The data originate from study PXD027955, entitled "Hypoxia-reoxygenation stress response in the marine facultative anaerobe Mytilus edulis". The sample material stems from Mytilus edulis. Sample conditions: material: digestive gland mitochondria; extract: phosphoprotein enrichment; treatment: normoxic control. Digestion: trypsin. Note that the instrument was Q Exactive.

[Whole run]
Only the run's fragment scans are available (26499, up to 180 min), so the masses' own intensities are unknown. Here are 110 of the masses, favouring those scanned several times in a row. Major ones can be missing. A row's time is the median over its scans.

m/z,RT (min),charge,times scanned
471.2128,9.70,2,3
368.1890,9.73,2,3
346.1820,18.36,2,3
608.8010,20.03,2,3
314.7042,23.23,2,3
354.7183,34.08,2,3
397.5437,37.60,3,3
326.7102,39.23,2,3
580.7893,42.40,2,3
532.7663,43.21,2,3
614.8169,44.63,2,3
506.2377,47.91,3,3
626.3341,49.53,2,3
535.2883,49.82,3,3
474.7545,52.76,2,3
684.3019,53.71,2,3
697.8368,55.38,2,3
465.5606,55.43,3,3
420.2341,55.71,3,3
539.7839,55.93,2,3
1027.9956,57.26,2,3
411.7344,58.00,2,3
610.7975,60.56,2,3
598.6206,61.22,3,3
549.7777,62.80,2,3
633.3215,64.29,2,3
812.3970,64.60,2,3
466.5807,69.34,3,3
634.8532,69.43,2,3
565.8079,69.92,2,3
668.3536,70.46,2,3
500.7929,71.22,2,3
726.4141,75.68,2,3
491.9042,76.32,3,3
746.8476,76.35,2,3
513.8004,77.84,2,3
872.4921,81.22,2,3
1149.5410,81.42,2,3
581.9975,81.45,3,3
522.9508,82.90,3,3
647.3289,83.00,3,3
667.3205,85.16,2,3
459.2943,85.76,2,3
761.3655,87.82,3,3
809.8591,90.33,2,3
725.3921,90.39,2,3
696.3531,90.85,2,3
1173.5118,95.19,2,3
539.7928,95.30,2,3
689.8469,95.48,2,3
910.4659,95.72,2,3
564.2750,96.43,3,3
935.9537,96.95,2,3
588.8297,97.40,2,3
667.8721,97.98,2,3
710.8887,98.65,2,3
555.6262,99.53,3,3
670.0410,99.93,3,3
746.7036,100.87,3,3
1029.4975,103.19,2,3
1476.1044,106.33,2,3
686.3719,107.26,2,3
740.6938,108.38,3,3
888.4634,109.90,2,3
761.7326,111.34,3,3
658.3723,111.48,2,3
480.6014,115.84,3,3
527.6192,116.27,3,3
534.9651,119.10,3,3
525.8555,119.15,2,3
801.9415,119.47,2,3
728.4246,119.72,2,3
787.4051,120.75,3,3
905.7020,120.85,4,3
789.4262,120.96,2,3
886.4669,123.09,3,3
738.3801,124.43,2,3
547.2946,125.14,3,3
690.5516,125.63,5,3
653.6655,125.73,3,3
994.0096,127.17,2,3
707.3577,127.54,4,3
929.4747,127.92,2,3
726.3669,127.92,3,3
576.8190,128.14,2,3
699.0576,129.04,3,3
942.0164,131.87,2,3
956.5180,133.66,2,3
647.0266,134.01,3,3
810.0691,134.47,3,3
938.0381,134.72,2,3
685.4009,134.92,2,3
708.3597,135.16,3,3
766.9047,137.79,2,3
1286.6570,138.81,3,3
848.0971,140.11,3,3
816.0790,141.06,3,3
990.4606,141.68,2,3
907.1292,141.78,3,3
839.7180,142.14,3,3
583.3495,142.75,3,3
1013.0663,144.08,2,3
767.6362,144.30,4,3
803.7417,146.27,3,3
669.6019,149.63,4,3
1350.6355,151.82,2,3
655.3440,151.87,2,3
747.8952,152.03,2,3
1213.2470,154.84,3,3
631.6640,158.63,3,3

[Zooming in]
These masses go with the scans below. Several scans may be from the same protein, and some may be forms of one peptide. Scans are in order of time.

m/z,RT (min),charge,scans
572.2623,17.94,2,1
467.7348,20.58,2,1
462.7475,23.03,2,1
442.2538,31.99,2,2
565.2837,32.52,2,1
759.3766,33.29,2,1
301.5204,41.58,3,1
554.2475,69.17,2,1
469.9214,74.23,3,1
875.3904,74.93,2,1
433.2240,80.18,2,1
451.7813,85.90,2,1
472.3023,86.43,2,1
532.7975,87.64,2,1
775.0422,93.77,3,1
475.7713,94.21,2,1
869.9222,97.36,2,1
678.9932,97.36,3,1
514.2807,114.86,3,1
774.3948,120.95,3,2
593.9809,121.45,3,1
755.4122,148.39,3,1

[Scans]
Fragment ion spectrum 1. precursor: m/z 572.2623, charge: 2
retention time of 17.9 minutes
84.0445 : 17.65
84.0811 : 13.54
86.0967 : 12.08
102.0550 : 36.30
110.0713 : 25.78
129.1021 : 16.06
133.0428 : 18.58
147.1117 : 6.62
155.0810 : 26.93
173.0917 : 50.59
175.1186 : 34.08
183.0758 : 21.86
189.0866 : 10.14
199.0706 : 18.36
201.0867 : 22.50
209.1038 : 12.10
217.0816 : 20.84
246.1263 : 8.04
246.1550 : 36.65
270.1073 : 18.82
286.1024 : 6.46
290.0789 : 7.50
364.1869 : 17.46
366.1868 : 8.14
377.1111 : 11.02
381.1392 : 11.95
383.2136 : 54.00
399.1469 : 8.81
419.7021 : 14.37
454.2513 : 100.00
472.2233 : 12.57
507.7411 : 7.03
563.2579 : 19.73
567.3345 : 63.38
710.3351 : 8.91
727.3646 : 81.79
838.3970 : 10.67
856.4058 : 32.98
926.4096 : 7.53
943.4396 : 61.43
Match: EASEC(cam)LAHAR
Confidence: confident
Fragment annotation: y4 at 454.25, y6 at 727.36, y5 at 567.33, y8 at 943.44, y3 at 383.21, a2 at 173.09, y2 at 246.16, a1 at 102.06, y1 at 175.12, y7 at 856.41, imm. H at 110.07, b2 at 201.09, b2-H2O at 183.08, internal SE at 217.08, prec-H2O²⁺ at 563.26, b3-H2O at 270.11, imm. C(cam) at 133.04, internal SE-H2O at 199.07, imm. E-H2O at 84.04, y6²⁺ at 364.19, y7-H2O²⁺ at 419.70, y8²⁺ at 472.22, internal AH at 209.10, imm. L/I at 86.10, internal SEC(cam) at 377.11, y7-H2O at 838.40, internal SE-CO at 189.09, y6-NH3 at 710.34, b4-H2O at 399.15, y3-NH3 at 366.19, y8-NH3 at 926.41, internal EC(cam) at 290.08, y9²⁺ at 507.74

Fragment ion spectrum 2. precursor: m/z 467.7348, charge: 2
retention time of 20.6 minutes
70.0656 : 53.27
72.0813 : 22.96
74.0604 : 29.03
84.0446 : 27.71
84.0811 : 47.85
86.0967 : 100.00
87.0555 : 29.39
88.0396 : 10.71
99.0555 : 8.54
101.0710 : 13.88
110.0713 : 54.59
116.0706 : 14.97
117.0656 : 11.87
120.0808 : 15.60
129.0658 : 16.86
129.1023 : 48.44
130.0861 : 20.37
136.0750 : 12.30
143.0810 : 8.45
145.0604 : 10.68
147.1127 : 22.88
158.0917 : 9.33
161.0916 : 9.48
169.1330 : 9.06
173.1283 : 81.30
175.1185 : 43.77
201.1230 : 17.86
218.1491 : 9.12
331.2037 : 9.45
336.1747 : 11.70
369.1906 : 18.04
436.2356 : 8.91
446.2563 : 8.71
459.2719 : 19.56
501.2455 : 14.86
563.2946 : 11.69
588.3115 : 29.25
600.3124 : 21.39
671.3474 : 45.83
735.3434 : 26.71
Match: not identified

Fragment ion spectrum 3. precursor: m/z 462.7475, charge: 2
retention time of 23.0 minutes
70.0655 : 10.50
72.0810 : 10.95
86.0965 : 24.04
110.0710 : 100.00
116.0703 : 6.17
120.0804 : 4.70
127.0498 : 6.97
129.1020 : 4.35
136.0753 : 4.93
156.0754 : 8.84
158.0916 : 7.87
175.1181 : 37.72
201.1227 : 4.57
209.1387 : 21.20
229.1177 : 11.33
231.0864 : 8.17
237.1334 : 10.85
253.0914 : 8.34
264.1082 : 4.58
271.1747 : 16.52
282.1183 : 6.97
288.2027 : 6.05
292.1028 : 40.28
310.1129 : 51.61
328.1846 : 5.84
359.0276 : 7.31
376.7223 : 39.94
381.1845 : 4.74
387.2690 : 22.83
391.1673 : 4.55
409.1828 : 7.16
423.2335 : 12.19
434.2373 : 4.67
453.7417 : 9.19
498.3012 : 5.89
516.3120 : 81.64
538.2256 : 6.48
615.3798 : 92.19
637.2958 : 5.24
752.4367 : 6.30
Match: FFNEVLR
Confidence: tentative
Fragment annotation: y4 at 516.31, y1 at 175.12, imm. L/I at 86.10, y3 at 387.27, y2-NH3 at 271.17, imm. V at 72.08, prec-H2O²⁺ at 453.74, y1-NH3 at 158.09, b3 at 409.18, b4 at 538.23, y2 at 288.20, y4-H2O at 498.30, b5 at 637.30, imm. F at 120.08

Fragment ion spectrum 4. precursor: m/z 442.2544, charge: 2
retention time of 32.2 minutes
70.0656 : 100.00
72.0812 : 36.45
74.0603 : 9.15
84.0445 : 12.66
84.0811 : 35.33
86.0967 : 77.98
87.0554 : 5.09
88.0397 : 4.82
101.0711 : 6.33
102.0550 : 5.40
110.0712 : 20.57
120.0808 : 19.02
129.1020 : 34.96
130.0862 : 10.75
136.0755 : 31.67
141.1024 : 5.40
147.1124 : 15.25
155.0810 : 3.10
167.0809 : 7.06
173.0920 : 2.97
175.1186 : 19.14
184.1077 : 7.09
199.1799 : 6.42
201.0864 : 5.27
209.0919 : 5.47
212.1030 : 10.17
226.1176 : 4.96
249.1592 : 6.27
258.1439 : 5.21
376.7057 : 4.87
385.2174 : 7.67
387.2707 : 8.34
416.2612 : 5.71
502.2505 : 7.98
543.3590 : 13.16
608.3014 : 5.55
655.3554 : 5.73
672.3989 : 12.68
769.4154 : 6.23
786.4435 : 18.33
Match: no confident match

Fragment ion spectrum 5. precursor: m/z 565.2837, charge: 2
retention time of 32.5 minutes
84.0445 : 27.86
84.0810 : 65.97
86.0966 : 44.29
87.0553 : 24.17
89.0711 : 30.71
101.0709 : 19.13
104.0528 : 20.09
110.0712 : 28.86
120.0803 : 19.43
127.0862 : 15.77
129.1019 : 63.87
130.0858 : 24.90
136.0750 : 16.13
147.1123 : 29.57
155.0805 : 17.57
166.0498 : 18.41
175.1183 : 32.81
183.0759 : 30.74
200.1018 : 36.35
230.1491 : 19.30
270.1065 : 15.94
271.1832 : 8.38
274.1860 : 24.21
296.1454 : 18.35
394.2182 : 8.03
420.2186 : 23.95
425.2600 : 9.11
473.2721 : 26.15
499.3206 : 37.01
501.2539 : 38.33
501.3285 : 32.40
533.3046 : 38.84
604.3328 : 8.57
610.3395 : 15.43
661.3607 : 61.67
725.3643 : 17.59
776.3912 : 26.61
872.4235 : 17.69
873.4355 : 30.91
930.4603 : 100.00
Match: AQGPDGALSASR
Confidence: confident
Fragment annotation: y10 at 930.46, y7 at 661.36, imm. L/I at 86.10, y5 at 533.30, b2 at 200.10, y1 at 175.12, y9 at 873.44, b2-NH3 at 183.08, imm. Q-NH3 at 84.04, y8 at 776.39, y4 at 420.22, imm. Q at 101.07, internal GPD at 270.11, y6 at 604.33

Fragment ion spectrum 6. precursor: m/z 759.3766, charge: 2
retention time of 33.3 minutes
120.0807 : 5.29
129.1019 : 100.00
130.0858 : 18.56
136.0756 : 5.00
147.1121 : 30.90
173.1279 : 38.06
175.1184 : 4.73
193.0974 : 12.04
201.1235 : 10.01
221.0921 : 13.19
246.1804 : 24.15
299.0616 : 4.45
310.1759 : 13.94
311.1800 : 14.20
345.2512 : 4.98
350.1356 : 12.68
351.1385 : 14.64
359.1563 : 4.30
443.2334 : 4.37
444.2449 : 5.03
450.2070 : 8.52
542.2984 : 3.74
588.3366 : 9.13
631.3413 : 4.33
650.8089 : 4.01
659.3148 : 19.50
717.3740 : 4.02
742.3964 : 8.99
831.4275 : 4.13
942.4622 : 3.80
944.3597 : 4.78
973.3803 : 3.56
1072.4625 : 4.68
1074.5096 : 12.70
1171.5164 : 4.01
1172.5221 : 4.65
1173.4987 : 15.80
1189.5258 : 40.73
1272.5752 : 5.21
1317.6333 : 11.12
Match: SLKDDQNEENVVK
Confidence: confident
Fragment annotation: y1-H2O at 129.10, y10 at 1189.53, a2 at 173.13, y1 at 147.11, y2 at 246.18, y11²⁺ at 659.31, y1-NH3 at 130.09, b10 at 1173.50, y9 at 1074.51, y11 at 1317.63, b2 at 201.12, y5 at 588.34, b11 at 1272.58, b4 at 444.24, y3 at 345.25, y10-NH3 at 1172.52, internal KDD at 359.16, y7 at 831.43, y6 at 717.37, y11-NH3²⁺ at 650.81, y10-H2O at 1171.52, y8-NH3 at 942.46

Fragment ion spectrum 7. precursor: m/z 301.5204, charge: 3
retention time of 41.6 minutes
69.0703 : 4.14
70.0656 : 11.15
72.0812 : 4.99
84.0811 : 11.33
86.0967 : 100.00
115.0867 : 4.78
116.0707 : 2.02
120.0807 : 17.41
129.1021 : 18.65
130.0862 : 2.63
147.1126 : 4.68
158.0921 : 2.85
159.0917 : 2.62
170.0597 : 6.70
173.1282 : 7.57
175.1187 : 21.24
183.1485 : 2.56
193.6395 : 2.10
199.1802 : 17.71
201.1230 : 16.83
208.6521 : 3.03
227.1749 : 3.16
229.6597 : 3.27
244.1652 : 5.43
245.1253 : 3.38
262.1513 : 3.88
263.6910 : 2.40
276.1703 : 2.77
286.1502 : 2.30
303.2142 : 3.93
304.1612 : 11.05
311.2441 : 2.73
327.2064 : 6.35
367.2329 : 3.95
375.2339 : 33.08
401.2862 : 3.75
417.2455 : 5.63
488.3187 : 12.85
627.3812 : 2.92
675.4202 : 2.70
Match: FKPLIER
Confidence: confident
Fragment annotation: imm. L/I at 86.10, y1 at 175.12, internal LI-CO at 199.18, imm. F at 120.08, imm. K-NH3 at 84.08, imm. P at 70.07, y2 at 304.16, y3 at 417.25, internal LI at 227.17, y5 at 627.38, y1-NH3 at 158.09, b2 at 276.17, y2-H2O at 286.15

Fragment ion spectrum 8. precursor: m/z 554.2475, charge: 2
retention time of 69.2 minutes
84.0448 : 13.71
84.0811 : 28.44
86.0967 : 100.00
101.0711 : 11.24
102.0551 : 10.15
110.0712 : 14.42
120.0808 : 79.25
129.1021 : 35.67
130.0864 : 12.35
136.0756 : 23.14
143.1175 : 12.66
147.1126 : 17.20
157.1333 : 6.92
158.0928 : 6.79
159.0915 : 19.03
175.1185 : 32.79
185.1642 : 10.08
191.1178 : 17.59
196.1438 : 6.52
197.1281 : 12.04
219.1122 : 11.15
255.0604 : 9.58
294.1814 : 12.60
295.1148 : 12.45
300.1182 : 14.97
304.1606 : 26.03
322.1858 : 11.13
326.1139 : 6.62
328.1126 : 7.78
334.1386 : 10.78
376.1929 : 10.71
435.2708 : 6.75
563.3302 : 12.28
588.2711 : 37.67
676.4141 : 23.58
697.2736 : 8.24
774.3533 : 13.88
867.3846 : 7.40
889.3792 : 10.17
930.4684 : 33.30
Match: FADWPDNSR
Confidence: confident
Fragment annotation: imm. F at 120.08, y5 at 588.27, y1 at 175.12, imm. W at 159.09, a2 at 191.12, y6 at 774.35, b2 at 219.11, b3 at 334.14, y3 at 376.19, y7 at 889.38, y1-NH3 at 158.09

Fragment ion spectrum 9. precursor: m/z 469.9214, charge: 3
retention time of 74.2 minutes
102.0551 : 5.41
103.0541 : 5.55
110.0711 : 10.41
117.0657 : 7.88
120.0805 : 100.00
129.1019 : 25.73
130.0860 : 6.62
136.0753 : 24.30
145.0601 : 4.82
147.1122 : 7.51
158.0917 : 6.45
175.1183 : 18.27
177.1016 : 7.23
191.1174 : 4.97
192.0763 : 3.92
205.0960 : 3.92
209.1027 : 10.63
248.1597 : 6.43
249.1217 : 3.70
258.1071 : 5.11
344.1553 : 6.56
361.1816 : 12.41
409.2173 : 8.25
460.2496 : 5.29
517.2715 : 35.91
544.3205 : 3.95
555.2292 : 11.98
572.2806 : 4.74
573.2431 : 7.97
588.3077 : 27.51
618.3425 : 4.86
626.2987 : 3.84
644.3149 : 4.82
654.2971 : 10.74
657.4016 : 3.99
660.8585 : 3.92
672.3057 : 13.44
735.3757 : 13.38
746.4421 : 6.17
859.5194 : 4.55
Match: SGFEQIKQELTK
Confidence: confident
Fragment annotation: imm. F at 120.08, y1-H2O at 129.10, a2 at 117.07, y1 at 147.11, y1-NH3 at 130.09, y2 at 248.16, y6 at 746.44, imm. E at 102.06, y5 at 618.34, b2 at 145.06, b10-NH3²⁺ at 572.28, y7 at 859.52, y11²⁺ at 660.86

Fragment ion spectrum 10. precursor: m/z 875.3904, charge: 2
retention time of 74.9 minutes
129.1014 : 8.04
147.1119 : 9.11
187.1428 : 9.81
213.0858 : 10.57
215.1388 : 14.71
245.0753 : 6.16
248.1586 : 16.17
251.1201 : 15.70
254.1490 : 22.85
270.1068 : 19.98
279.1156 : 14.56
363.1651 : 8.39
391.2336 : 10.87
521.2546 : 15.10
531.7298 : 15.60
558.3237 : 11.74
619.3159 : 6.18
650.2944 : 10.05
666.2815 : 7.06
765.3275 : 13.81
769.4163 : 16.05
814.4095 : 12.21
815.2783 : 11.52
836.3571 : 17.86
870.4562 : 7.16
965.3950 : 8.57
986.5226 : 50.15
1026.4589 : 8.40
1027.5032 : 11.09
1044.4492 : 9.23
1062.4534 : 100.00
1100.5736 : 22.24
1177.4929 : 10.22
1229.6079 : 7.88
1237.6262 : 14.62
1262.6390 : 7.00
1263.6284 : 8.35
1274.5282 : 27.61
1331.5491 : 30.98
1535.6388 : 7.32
Match: ITGFGPDPEADETGDTK
Confidence: confident
Fragment annotation: y10 at 1062.45, y13 at 1331.55, y12 at 1274.53, b3-H2O at 254.15, internal GPD at 270.11, y8 at 836.36, y2 at 248.16, y10²⁺ at 531.73, y5 at 521.25, b2 at 215.14, y7 at 765.33, internal PD at 213.09, y6 at 650.29, a2 at 187.14, y10-H2O at 1044.45, y1 at 147.11, y9 at 965.40, internal TGFG at 363.17, y1-H2O at 129.10, y15 at 1535.64, y13²⁺ at 666.28, internal DE at 245.08

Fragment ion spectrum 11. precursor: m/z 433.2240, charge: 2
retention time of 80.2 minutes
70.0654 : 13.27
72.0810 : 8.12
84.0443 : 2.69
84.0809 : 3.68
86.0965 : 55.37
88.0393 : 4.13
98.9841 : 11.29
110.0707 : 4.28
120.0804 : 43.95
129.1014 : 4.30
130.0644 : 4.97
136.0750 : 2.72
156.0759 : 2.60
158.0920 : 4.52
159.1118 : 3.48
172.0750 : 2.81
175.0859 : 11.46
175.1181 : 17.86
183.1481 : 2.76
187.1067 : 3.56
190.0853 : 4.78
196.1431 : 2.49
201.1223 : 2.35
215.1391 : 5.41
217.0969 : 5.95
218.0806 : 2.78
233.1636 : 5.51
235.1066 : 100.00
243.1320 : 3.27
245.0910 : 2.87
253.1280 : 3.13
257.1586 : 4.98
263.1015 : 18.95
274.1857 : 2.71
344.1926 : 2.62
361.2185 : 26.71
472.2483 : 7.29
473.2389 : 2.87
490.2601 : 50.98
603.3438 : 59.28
Match: DFLESVR
Confidence: confident
Fragment annotation: a2 at 235.11, y5 at 603.34, imm. L/I at 86.10, y4 at 490.26, imm. F at 120.08, y3 at 361.22, b2 at 263.10, y1 at 175.12, imm. V at 72.08, y4-H2O at 472.25, internal LE-CO at 215.14, y2-NH3 at 257.16, y1-NH3 at 158.09, a1 at 88.04, internal SV at 187.11, internal SV-CO at 159.11, internal LE at 243.13, b2-H2O at 245.09, y2 at 274.19, imm. E-H2O at 84.04, y3-NH3 at 344.19

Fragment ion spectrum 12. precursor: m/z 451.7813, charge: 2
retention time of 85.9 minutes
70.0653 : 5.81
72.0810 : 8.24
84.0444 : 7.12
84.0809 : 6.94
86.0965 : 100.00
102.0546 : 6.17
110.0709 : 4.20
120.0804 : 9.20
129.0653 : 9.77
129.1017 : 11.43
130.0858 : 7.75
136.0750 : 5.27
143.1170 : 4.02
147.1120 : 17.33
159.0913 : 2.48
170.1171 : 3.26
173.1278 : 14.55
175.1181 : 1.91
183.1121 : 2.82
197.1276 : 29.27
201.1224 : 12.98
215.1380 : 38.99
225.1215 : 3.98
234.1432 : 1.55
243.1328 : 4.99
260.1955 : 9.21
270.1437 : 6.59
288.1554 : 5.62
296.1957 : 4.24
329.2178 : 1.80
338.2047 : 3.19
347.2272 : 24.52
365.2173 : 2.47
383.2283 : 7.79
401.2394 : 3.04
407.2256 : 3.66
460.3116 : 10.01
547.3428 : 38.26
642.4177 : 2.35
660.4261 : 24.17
Match: EILSISLK
Confidence: confident
Fragment annotation: imm. L/I at 86.10, a2 at 215.14, y5 at 547.34, y3 at 347.23, y6 at 660.43, y1 at 147.11, internal LS-CO at 173.13, internal LS at 201.12, y1-H2O at 129.10, y4 at 460.31, y2 at 260.20, y1-NH3 at 130.09, imm. E-H2O at 84.04, imm. K-NH3 at 84.08, internal SIS-H2O at 270.14, a1 at 102.05, internal SIS at 288.16, b2 at 243.13, b2-H2O at 225.12, b3-H2O at 338.20, internal LSIS at 401.24, internal LS-H2O at 183.11, y6-H2O at 642.42, y3-H2O at 329.22

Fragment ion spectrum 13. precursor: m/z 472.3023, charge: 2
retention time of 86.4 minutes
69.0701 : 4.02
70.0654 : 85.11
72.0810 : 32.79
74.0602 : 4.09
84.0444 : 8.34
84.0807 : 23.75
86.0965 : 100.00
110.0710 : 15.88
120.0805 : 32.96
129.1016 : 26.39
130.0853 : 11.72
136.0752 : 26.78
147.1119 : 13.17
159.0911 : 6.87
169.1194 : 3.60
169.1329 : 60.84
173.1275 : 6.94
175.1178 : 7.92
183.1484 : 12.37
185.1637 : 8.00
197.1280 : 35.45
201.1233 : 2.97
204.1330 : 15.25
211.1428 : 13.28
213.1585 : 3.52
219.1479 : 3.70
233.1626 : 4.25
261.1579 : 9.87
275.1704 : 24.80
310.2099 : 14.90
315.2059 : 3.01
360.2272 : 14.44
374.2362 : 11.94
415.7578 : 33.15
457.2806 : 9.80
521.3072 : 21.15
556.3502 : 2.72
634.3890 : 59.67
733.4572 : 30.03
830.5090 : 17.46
Match: no reliable match

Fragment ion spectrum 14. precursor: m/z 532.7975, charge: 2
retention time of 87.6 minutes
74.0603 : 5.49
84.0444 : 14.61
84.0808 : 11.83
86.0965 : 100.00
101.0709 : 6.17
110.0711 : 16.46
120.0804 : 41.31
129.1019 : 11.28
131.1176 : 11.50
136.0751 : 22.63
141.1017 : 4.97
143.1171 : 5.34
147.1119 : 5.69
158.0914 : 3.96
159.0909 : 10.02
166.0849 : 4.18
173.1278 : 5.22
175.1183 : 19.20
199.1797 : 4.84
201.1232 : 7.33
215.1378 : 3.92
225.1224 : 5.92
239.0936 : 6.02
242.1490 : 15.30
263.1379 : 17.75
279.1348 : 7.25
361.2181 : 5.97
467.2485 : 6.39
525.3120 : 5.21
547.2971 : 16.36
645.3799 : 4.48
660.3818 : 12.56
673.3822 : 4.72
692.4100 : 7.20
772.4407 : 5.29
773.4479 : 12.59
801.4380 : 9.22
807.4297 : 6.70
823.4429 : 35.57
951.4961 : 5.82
Match: IQYIWSVR
Confidence: confident
Fragment annotation: imm. L/I at 86.10, y6 at 823.44, imm. Y at 136.08, y1 at 175.12, y4 at 547.30, b2 at 242.15, imm. Q-NH3 at 84.04, y5 at 660.38, imm. W at 159.09, y7-H2O²⁺ at 467.25, imm. Q at 101.07, y3 at 361.22, b2-NH3 at 225.12, y7 at 951.50, y1-NH3 at 158.09

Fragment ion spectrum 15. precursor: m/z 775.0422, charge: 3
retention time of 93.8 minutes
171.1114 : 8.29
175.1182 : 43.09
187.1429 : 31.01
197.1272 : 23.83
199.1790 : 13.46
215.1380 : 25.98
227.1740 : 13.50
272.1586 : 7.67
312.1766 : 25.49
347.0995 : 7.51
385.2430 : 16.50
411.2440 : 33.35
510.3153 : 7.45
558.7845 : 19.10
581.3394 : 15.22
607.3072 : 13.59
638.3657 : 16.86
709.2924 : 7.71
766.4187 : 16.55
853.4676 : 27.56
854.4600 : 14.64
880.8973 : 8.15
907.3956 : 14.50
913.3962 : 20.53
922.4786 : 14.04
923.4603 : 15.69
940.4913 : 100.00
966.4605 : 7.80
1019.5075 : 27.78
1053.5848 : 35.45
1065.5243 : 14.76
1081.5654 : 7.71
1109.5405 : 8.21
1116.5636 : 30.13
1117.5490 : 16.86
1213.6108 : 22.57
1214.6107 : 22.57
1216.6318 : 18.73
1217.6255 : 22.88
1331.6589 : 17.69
Match: ITLGIC(cam)EGM(ox)DYLSSQQVVHR as its M+1 isotope
Confidence: confident
Fragment annotation: y8 at 940.49, y1 at 175.12, y9 at 1053.58, y3 at 411.24, a2 at 187.14, y7 at 853.47, b2 at 215.14, y2 at 312.18, b2-H2O at 197.13, y10 iso1 at 1217.63, y10 at 1216.63, y11 at 1331.66, y5 at 638.37, y6 at 766.42, b4 at 385.24, y8-NH3 at 923.46, y8-H2O at 922.48, internal LG at 171.11, internal TLG at 272.16, internal C(cam)EG at 347.10, y4 at 510.32

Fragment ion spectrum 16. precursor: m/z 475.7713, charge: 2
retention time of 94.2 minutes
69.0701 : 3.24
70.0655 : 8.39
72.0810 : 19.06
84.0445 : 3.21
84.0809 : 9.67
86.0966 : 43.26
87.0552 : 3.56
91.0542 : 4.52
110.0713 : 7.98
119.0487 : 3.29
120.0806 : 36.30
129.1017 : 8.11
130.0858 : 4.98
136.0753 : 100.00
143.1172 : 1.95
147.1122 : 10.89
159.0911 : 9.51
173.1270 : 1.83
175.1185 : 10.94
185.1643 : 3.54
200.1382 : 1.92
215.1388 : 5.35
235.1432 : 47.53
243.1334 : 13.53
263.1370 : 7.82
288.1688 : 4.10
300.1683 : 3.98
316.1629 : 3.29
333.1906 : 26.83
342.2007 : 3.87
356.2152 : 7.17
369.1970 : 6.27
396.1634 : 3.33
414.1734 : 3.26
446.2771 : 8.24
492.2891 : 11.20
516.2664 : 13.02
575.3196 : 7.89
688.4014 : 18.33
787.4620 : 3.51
Match: YVIEIWK
Confidence: confident
Fragment annotation: imm. Y at 136.08, a2 at 235.14, imm. L/I at 86.10, y2 at 333.19, imm. V at 72.08, y5 at 688.40, internal IE at 243.13, y1 at 147.11, imm. K-NH3 at 84.08, imm. W at 159.09, y3 at 446.28, y1-H2O at 129.10, y4 at 575.32, b2 at 263.14, internal IEI at 356.22, internal IE-CO at 215.14, y1-NH3 at 130.09, internal IW at 300.17, internal VIE at 342.20, y6 at 787.46, y2-NH3 at 316.16, imm. E-H2O at 84.04

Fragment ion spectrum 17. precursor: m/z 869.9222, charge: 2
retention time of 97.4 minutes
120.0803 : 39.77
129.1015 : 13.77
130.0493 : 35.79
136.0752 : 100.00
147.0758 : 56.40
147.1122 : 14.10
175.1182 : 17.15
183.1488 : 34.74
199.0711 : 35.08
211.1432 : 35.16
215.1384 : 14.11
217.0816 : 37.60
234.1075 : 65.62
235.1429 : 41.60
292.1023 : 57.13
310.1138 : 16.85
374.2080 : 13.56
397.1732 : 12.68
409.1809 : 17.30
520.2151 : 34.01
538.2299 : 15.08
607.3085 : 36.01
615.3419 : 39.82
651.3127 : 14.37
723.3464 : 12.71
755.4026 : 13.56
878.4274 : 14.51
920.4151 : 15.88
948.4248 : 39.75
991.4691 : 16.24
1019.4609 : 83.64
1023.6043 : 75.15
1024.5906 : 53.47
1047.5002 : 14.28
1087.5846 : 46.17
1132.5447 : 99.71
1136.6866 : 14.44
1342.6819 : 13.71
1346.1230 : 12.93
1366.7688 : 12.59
Match: YVFNTEGHALPIYSQ
Confidence: fairly confident
Fragment annotation: imm. Y at 136.08, b10 at 1132.54, b9 at 1019.46, y2 at 234.11, y1 at 147.08, a2 at 235.14, imm. F at 120.08, b8 at 948.42, y2-NH3 at 217.08, y5 at 607.31, y1-NH3 at 130.05, internal LP at 211.14, internal LP-CO at 183.15, a9 at 991.47, b12 at 1342.68, internal PIY at 374.21, y3 at 397.17

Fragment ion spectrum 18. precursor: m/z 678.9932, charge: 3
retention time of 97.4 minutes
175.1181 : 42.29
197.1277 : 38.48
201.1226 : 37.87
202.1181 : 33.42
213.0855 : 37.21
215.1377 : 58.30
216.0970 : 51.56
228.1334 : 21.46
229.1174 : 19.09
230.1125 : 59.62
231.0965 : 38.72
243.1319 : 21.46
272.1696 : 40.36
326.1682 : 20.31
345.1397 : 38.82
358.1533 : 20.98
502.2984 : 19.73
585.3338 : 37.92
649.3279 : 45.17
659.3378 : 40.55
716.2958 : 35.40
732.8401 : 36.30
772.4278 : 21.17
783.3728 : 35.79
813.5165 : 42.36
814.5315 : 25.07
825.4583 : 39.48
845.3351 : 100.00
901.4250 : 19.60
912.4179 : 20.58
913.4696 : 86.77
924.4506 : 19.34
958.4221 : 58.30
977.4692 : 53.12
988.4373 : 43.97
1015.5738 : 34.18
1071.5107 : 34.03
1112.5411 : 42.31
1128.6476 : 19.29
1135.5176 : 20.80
Match: GHYTEGAELVDNVM(ox)DVIR as its M+1 isotope
Confidence: fairly confident
Fragment annotation: b8 at 845.34, y8-CH4SO at 913.47, b9 at 958.42, y8 at 977.47, y5 at 649.33, y1 at 175.12, y5-CH4SO at 585.33, b7 at 716.30, b3 at 358.15, y4 at 502.30

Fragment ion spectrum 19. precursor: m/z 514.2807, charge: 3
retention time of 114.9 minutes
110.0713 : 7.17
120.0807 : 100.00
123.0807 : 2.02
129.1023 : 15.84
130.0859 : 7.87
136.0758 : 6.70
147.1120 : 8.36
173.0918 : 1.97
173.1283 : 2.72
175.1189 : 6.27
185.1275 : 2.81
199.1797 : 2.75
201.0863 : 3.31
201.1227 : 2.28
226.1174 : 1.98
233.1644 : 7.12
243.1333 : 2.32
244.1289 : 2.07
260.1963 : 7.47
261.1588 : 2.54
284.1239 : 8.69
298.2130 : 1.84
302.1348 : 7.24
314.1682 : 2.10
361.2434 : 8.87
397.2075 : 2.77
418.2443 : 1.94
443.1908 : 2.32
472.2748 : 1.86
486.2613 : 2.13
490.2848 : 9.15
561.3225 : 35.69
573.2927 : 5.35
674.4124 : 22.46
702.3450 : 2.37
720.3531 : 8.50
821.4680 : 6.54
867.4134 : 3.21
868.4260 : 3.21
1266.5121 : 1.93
Match: DKLESFFLAETLK
Confidence: confident
Fragment annotation: imm. F at 120.08, y5 at 561.32, y6 at 674.41, y1-H2O at 129.10, y4 at 490.28, y3 at 361.24, internal AET-H2O at 284.12, b6 at 720.35, y1 at 147.11, y1-NH3 at 130.09, y2 at 260.20, internal AET at 302.13, internal FL-CO at 233.16, y7 at 821.47, b5 at 573.29, internal AE at 201.09, b7 at 867.41, internal LA at 185.13, internal FL at 261.16, b6-H2O at 702.35, internal LE at 243.13, b4 at 486.26, internal LAE at 314.17, b2 at 244.13, b2-H2O at 226.12, internal AE-CO at 173.09, y4-H2O at 472.27

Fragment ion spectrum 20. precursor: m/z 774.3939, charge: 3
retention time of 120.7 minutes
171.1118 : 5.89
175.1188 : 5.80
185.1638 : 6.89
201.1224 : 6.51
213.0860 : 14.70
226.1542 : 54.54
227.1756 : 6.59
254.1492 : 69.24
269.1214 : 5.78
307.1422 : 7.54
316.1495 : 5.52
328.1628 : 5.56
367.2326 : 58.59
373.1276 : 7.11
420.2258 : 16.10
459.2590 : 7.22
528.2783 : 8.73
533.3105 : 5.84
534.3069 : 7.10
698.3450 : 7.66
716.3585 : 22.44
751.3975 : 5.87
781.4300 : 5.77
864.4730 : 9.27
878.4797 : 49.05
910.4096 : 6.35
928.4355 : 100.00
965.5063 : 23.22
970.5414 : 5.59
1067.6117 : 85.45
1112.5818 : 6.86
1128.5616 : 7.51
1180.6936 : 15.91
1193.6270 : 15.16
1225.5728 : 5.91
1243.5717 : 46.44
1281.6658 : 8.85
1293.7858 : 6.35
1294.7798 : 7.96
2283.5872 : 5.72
Match: ERIETSPDISDLSPTFILC(cam)K
Confidence: confident
Fragment annotation: b8 at 928.44, y7 at 878.48, b11 at 1243.57, y8 at 965.51, b6 at 716.36, y3 at 420.23, y10 at 1193.63, internal PD at 213.09, b4 at 528.28, b6-H2O at 698.35, y2 at 307.14, b10 at 1128.56, internal PTFI at 459.26, internal IL at 227.18, internal IS at 201.12, b8-H2O at 910.41, b11-H2O at 1225.57, y4 at 533.31, b2-NH3 at 269.12, y6 at 781.43, internal DIS at 316.15

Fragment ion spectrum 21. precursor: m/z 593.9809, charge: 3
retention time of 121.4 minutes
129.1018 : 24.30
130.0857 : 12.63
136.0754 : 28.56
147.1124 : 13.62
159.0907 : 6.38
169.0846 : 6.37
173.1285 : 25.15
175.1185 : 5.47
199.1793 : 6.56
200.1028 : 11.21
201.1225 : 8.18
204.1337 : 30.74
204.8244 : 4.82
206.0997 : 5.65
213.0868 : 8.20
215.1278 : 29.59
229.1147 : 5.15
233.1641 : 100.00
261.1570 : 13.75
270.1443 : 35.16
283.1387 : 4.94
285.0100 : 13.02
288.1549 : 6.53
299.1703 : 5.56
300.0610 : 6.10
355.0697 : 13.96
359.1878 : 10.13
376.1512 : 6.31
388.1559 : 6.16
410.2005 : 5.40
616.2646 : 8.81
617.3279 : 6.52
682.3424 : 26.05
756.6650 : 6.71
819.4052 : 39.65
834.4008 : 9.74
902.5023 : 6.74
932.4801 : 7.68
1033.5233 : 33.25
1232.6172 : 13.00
Match: FISSIAQTIHSYLDGK
Confidence: confident
Fragment annotation: a2 at 233.16, y7 at 819.41, internal ISS-H2O at 270.14, y9 at 1033.52, y2 at 204.13, imm. Y at 136.08, y6 at 682.34, internal IS-CO at 173.13, y1-H2O at 129.10, b2 at 261.16, y1 at 147.11, y11 at 1232.62, y1-NH3 at 130.09, internal AQ at 200.10, internal IS at 201.12, y8 at 932.48, internal ISS at 288.15, y7²⁺ at 410.20

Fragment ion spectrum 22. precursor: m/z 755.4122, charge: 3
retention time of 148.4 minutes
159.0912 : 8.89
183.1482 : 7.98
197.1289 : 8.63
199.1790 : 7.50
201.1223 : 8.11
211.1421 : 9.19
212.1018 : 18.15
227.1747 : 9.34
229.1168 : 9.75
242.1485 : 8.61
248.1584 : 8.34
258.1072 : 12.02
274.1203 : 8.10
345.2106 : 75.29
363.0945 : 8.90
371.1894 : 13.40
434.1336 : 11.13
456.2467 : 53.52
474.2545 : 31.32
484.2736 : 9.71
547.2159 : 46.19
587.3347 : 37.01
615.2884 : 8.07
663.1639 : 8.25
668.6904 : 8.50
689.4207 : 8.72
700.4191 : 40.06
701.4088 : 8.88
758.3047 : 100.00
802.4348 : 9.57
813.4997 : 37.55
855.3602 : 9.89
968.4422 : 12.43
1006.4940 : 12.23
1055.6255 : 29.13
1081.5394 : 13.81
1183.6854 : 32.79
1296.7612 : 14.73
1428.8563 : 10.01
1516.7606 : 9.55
Match: LC(cam)SDAPNPLIQEILLLEPTK
Confidence: confident
Fragment annotation: b7 at 758.30, y3 at 345.21, y4-H2O at 456.25, b5 at 547.22, y6 at 700.42, y7 at 813.50, y5 at 587.33, y10 at 1183.69, y4 at 474.25, y9 at 1055.63, internal PN at 212.10, y11 at 1296.76, internal IQE at 371.19, b9 at 968.44, internal QE at 258.11, internal C(cam)SDA at 434.13, b8 at 855.36, y4-NH3²⁺ at 229.12, internal LIQE at 484.27, internal LI at 227.17, internal PL at 211.14, internal C(cam)SD at 363.09, internal IQ at 242.15, y2 at 248.16, b2 at 274.12, internal PL-CO at 183.15, internal LI-CO at 199.18

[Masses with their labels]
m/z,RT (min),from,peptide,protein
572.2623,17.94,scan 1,EASEC(cam)LAHAR,Peroxisomal biogenesis factor 3 (A0A8S3QI41)
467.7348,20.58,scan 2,unknown,-
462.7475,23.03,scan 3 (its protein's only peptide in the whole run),FFNEVLR (uncertain),"CYP3A (A0A8S3SXB7), if the peptide is right (rests on one peptide)"
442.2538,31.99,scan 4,unknown,-
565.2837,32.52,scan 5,AQGPDGALSASR,Nicotinate phosphoribosyltransferase (A0A8S3SM11)
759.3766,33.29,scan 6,SLKDDQNEENVVK,Receptor protein-tyrosine kinase (A0A8S3SJU0)
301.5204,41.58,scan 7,FKPLIER,Receptor protein-tyrosine kinase (A0A8S3SJU0)
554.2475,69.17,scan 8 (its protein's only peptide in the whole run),FADWPDNSR,SVIL (A0A8S3S181) (rests on one peptide)
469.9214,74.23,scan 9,SGFEQIKQELTK,CSK (A0A8S3SHB1)
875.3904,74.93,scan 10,ITGFGPDPEADETGDTK,CSK (A0A8S3SHB1)
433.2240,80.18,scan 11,DFLESVR,CSK (A0A8S3SHB1)
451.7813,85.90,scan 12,EILSISLK,Peroxisomal biogenesis factor 3 (A0A8S3QI41)
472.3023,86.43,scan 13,unknown,-
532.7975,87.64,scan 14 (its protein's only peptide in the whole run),IQYIWSVR,"D-2-hydroxyglutarate dehydrogenase, mitochondrial (A0A8S3V789) (rests on one peptide)"
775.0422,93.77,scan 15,ITLGIC(cam)EGM(ox)DYLSSQQVVHR as its M+1 isotope,CSK (A0A8S3SHB1)
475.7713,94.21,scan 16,YVIEIWK,a variant or close relative of Receptor protein-tyrosine kinase (A0A8S3SJU0)
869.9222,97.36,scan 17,YVFNTEGHALPIYSQ,"alpha-1,2-Mannosidase (A0A8S3TVB5)"
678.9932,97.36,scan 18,GHYTEGAELVDNVM(ox)DVIR as its M+1 isotope,-
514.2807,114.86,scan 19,DKLESFFLAETLK,"alpha-1,2-Mannosidase (A0A8S3TVB5)"
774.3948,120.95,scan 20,ERIETSPDISDLSPTFILC(cam)K,Peroxisomal biogenesis factor 3 (A0A8S3QI41)
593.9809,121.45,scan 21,FISSIAQTIHSYLDGK,Exocyst complex component 5 (A0A8S3V1N5)
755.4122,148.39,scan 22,LC(cam)SDAPNPLIQEILLLEPTK,Peroxisomal biogenesis factor 3 (A0A8S3QI41)

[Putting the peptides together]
- Scans 1, 12, 20 and 22: 4 peptides of Peroxisomal biogenesis factor 3 (MEDL_11337, A0A8S3QI41). These scans cover residues 46-55, 193-200, 217-236 and 325-344 of its 364 residues.
- Scans 6, 7 and 16: 3 peptides of Receptor protein-tyrosine kinase (MEDL_34461, A0A8S3SJU0) or of its close relatives.
- Scans 9, 10, 11 and 15: 4 peptides of CSK (MEDL_34443, A0A8S3SHB1). These scans cover residues 580-586, 600-619, 636-652 and 741-752 of its 772 residues.
- Scans 17 and 19: 2 peptides of alpha-1,2-Mannosidase (MEDL_49931, A0A8S3TVB5). These scans cover residues 614-626 and 644-658 of its 658 residues.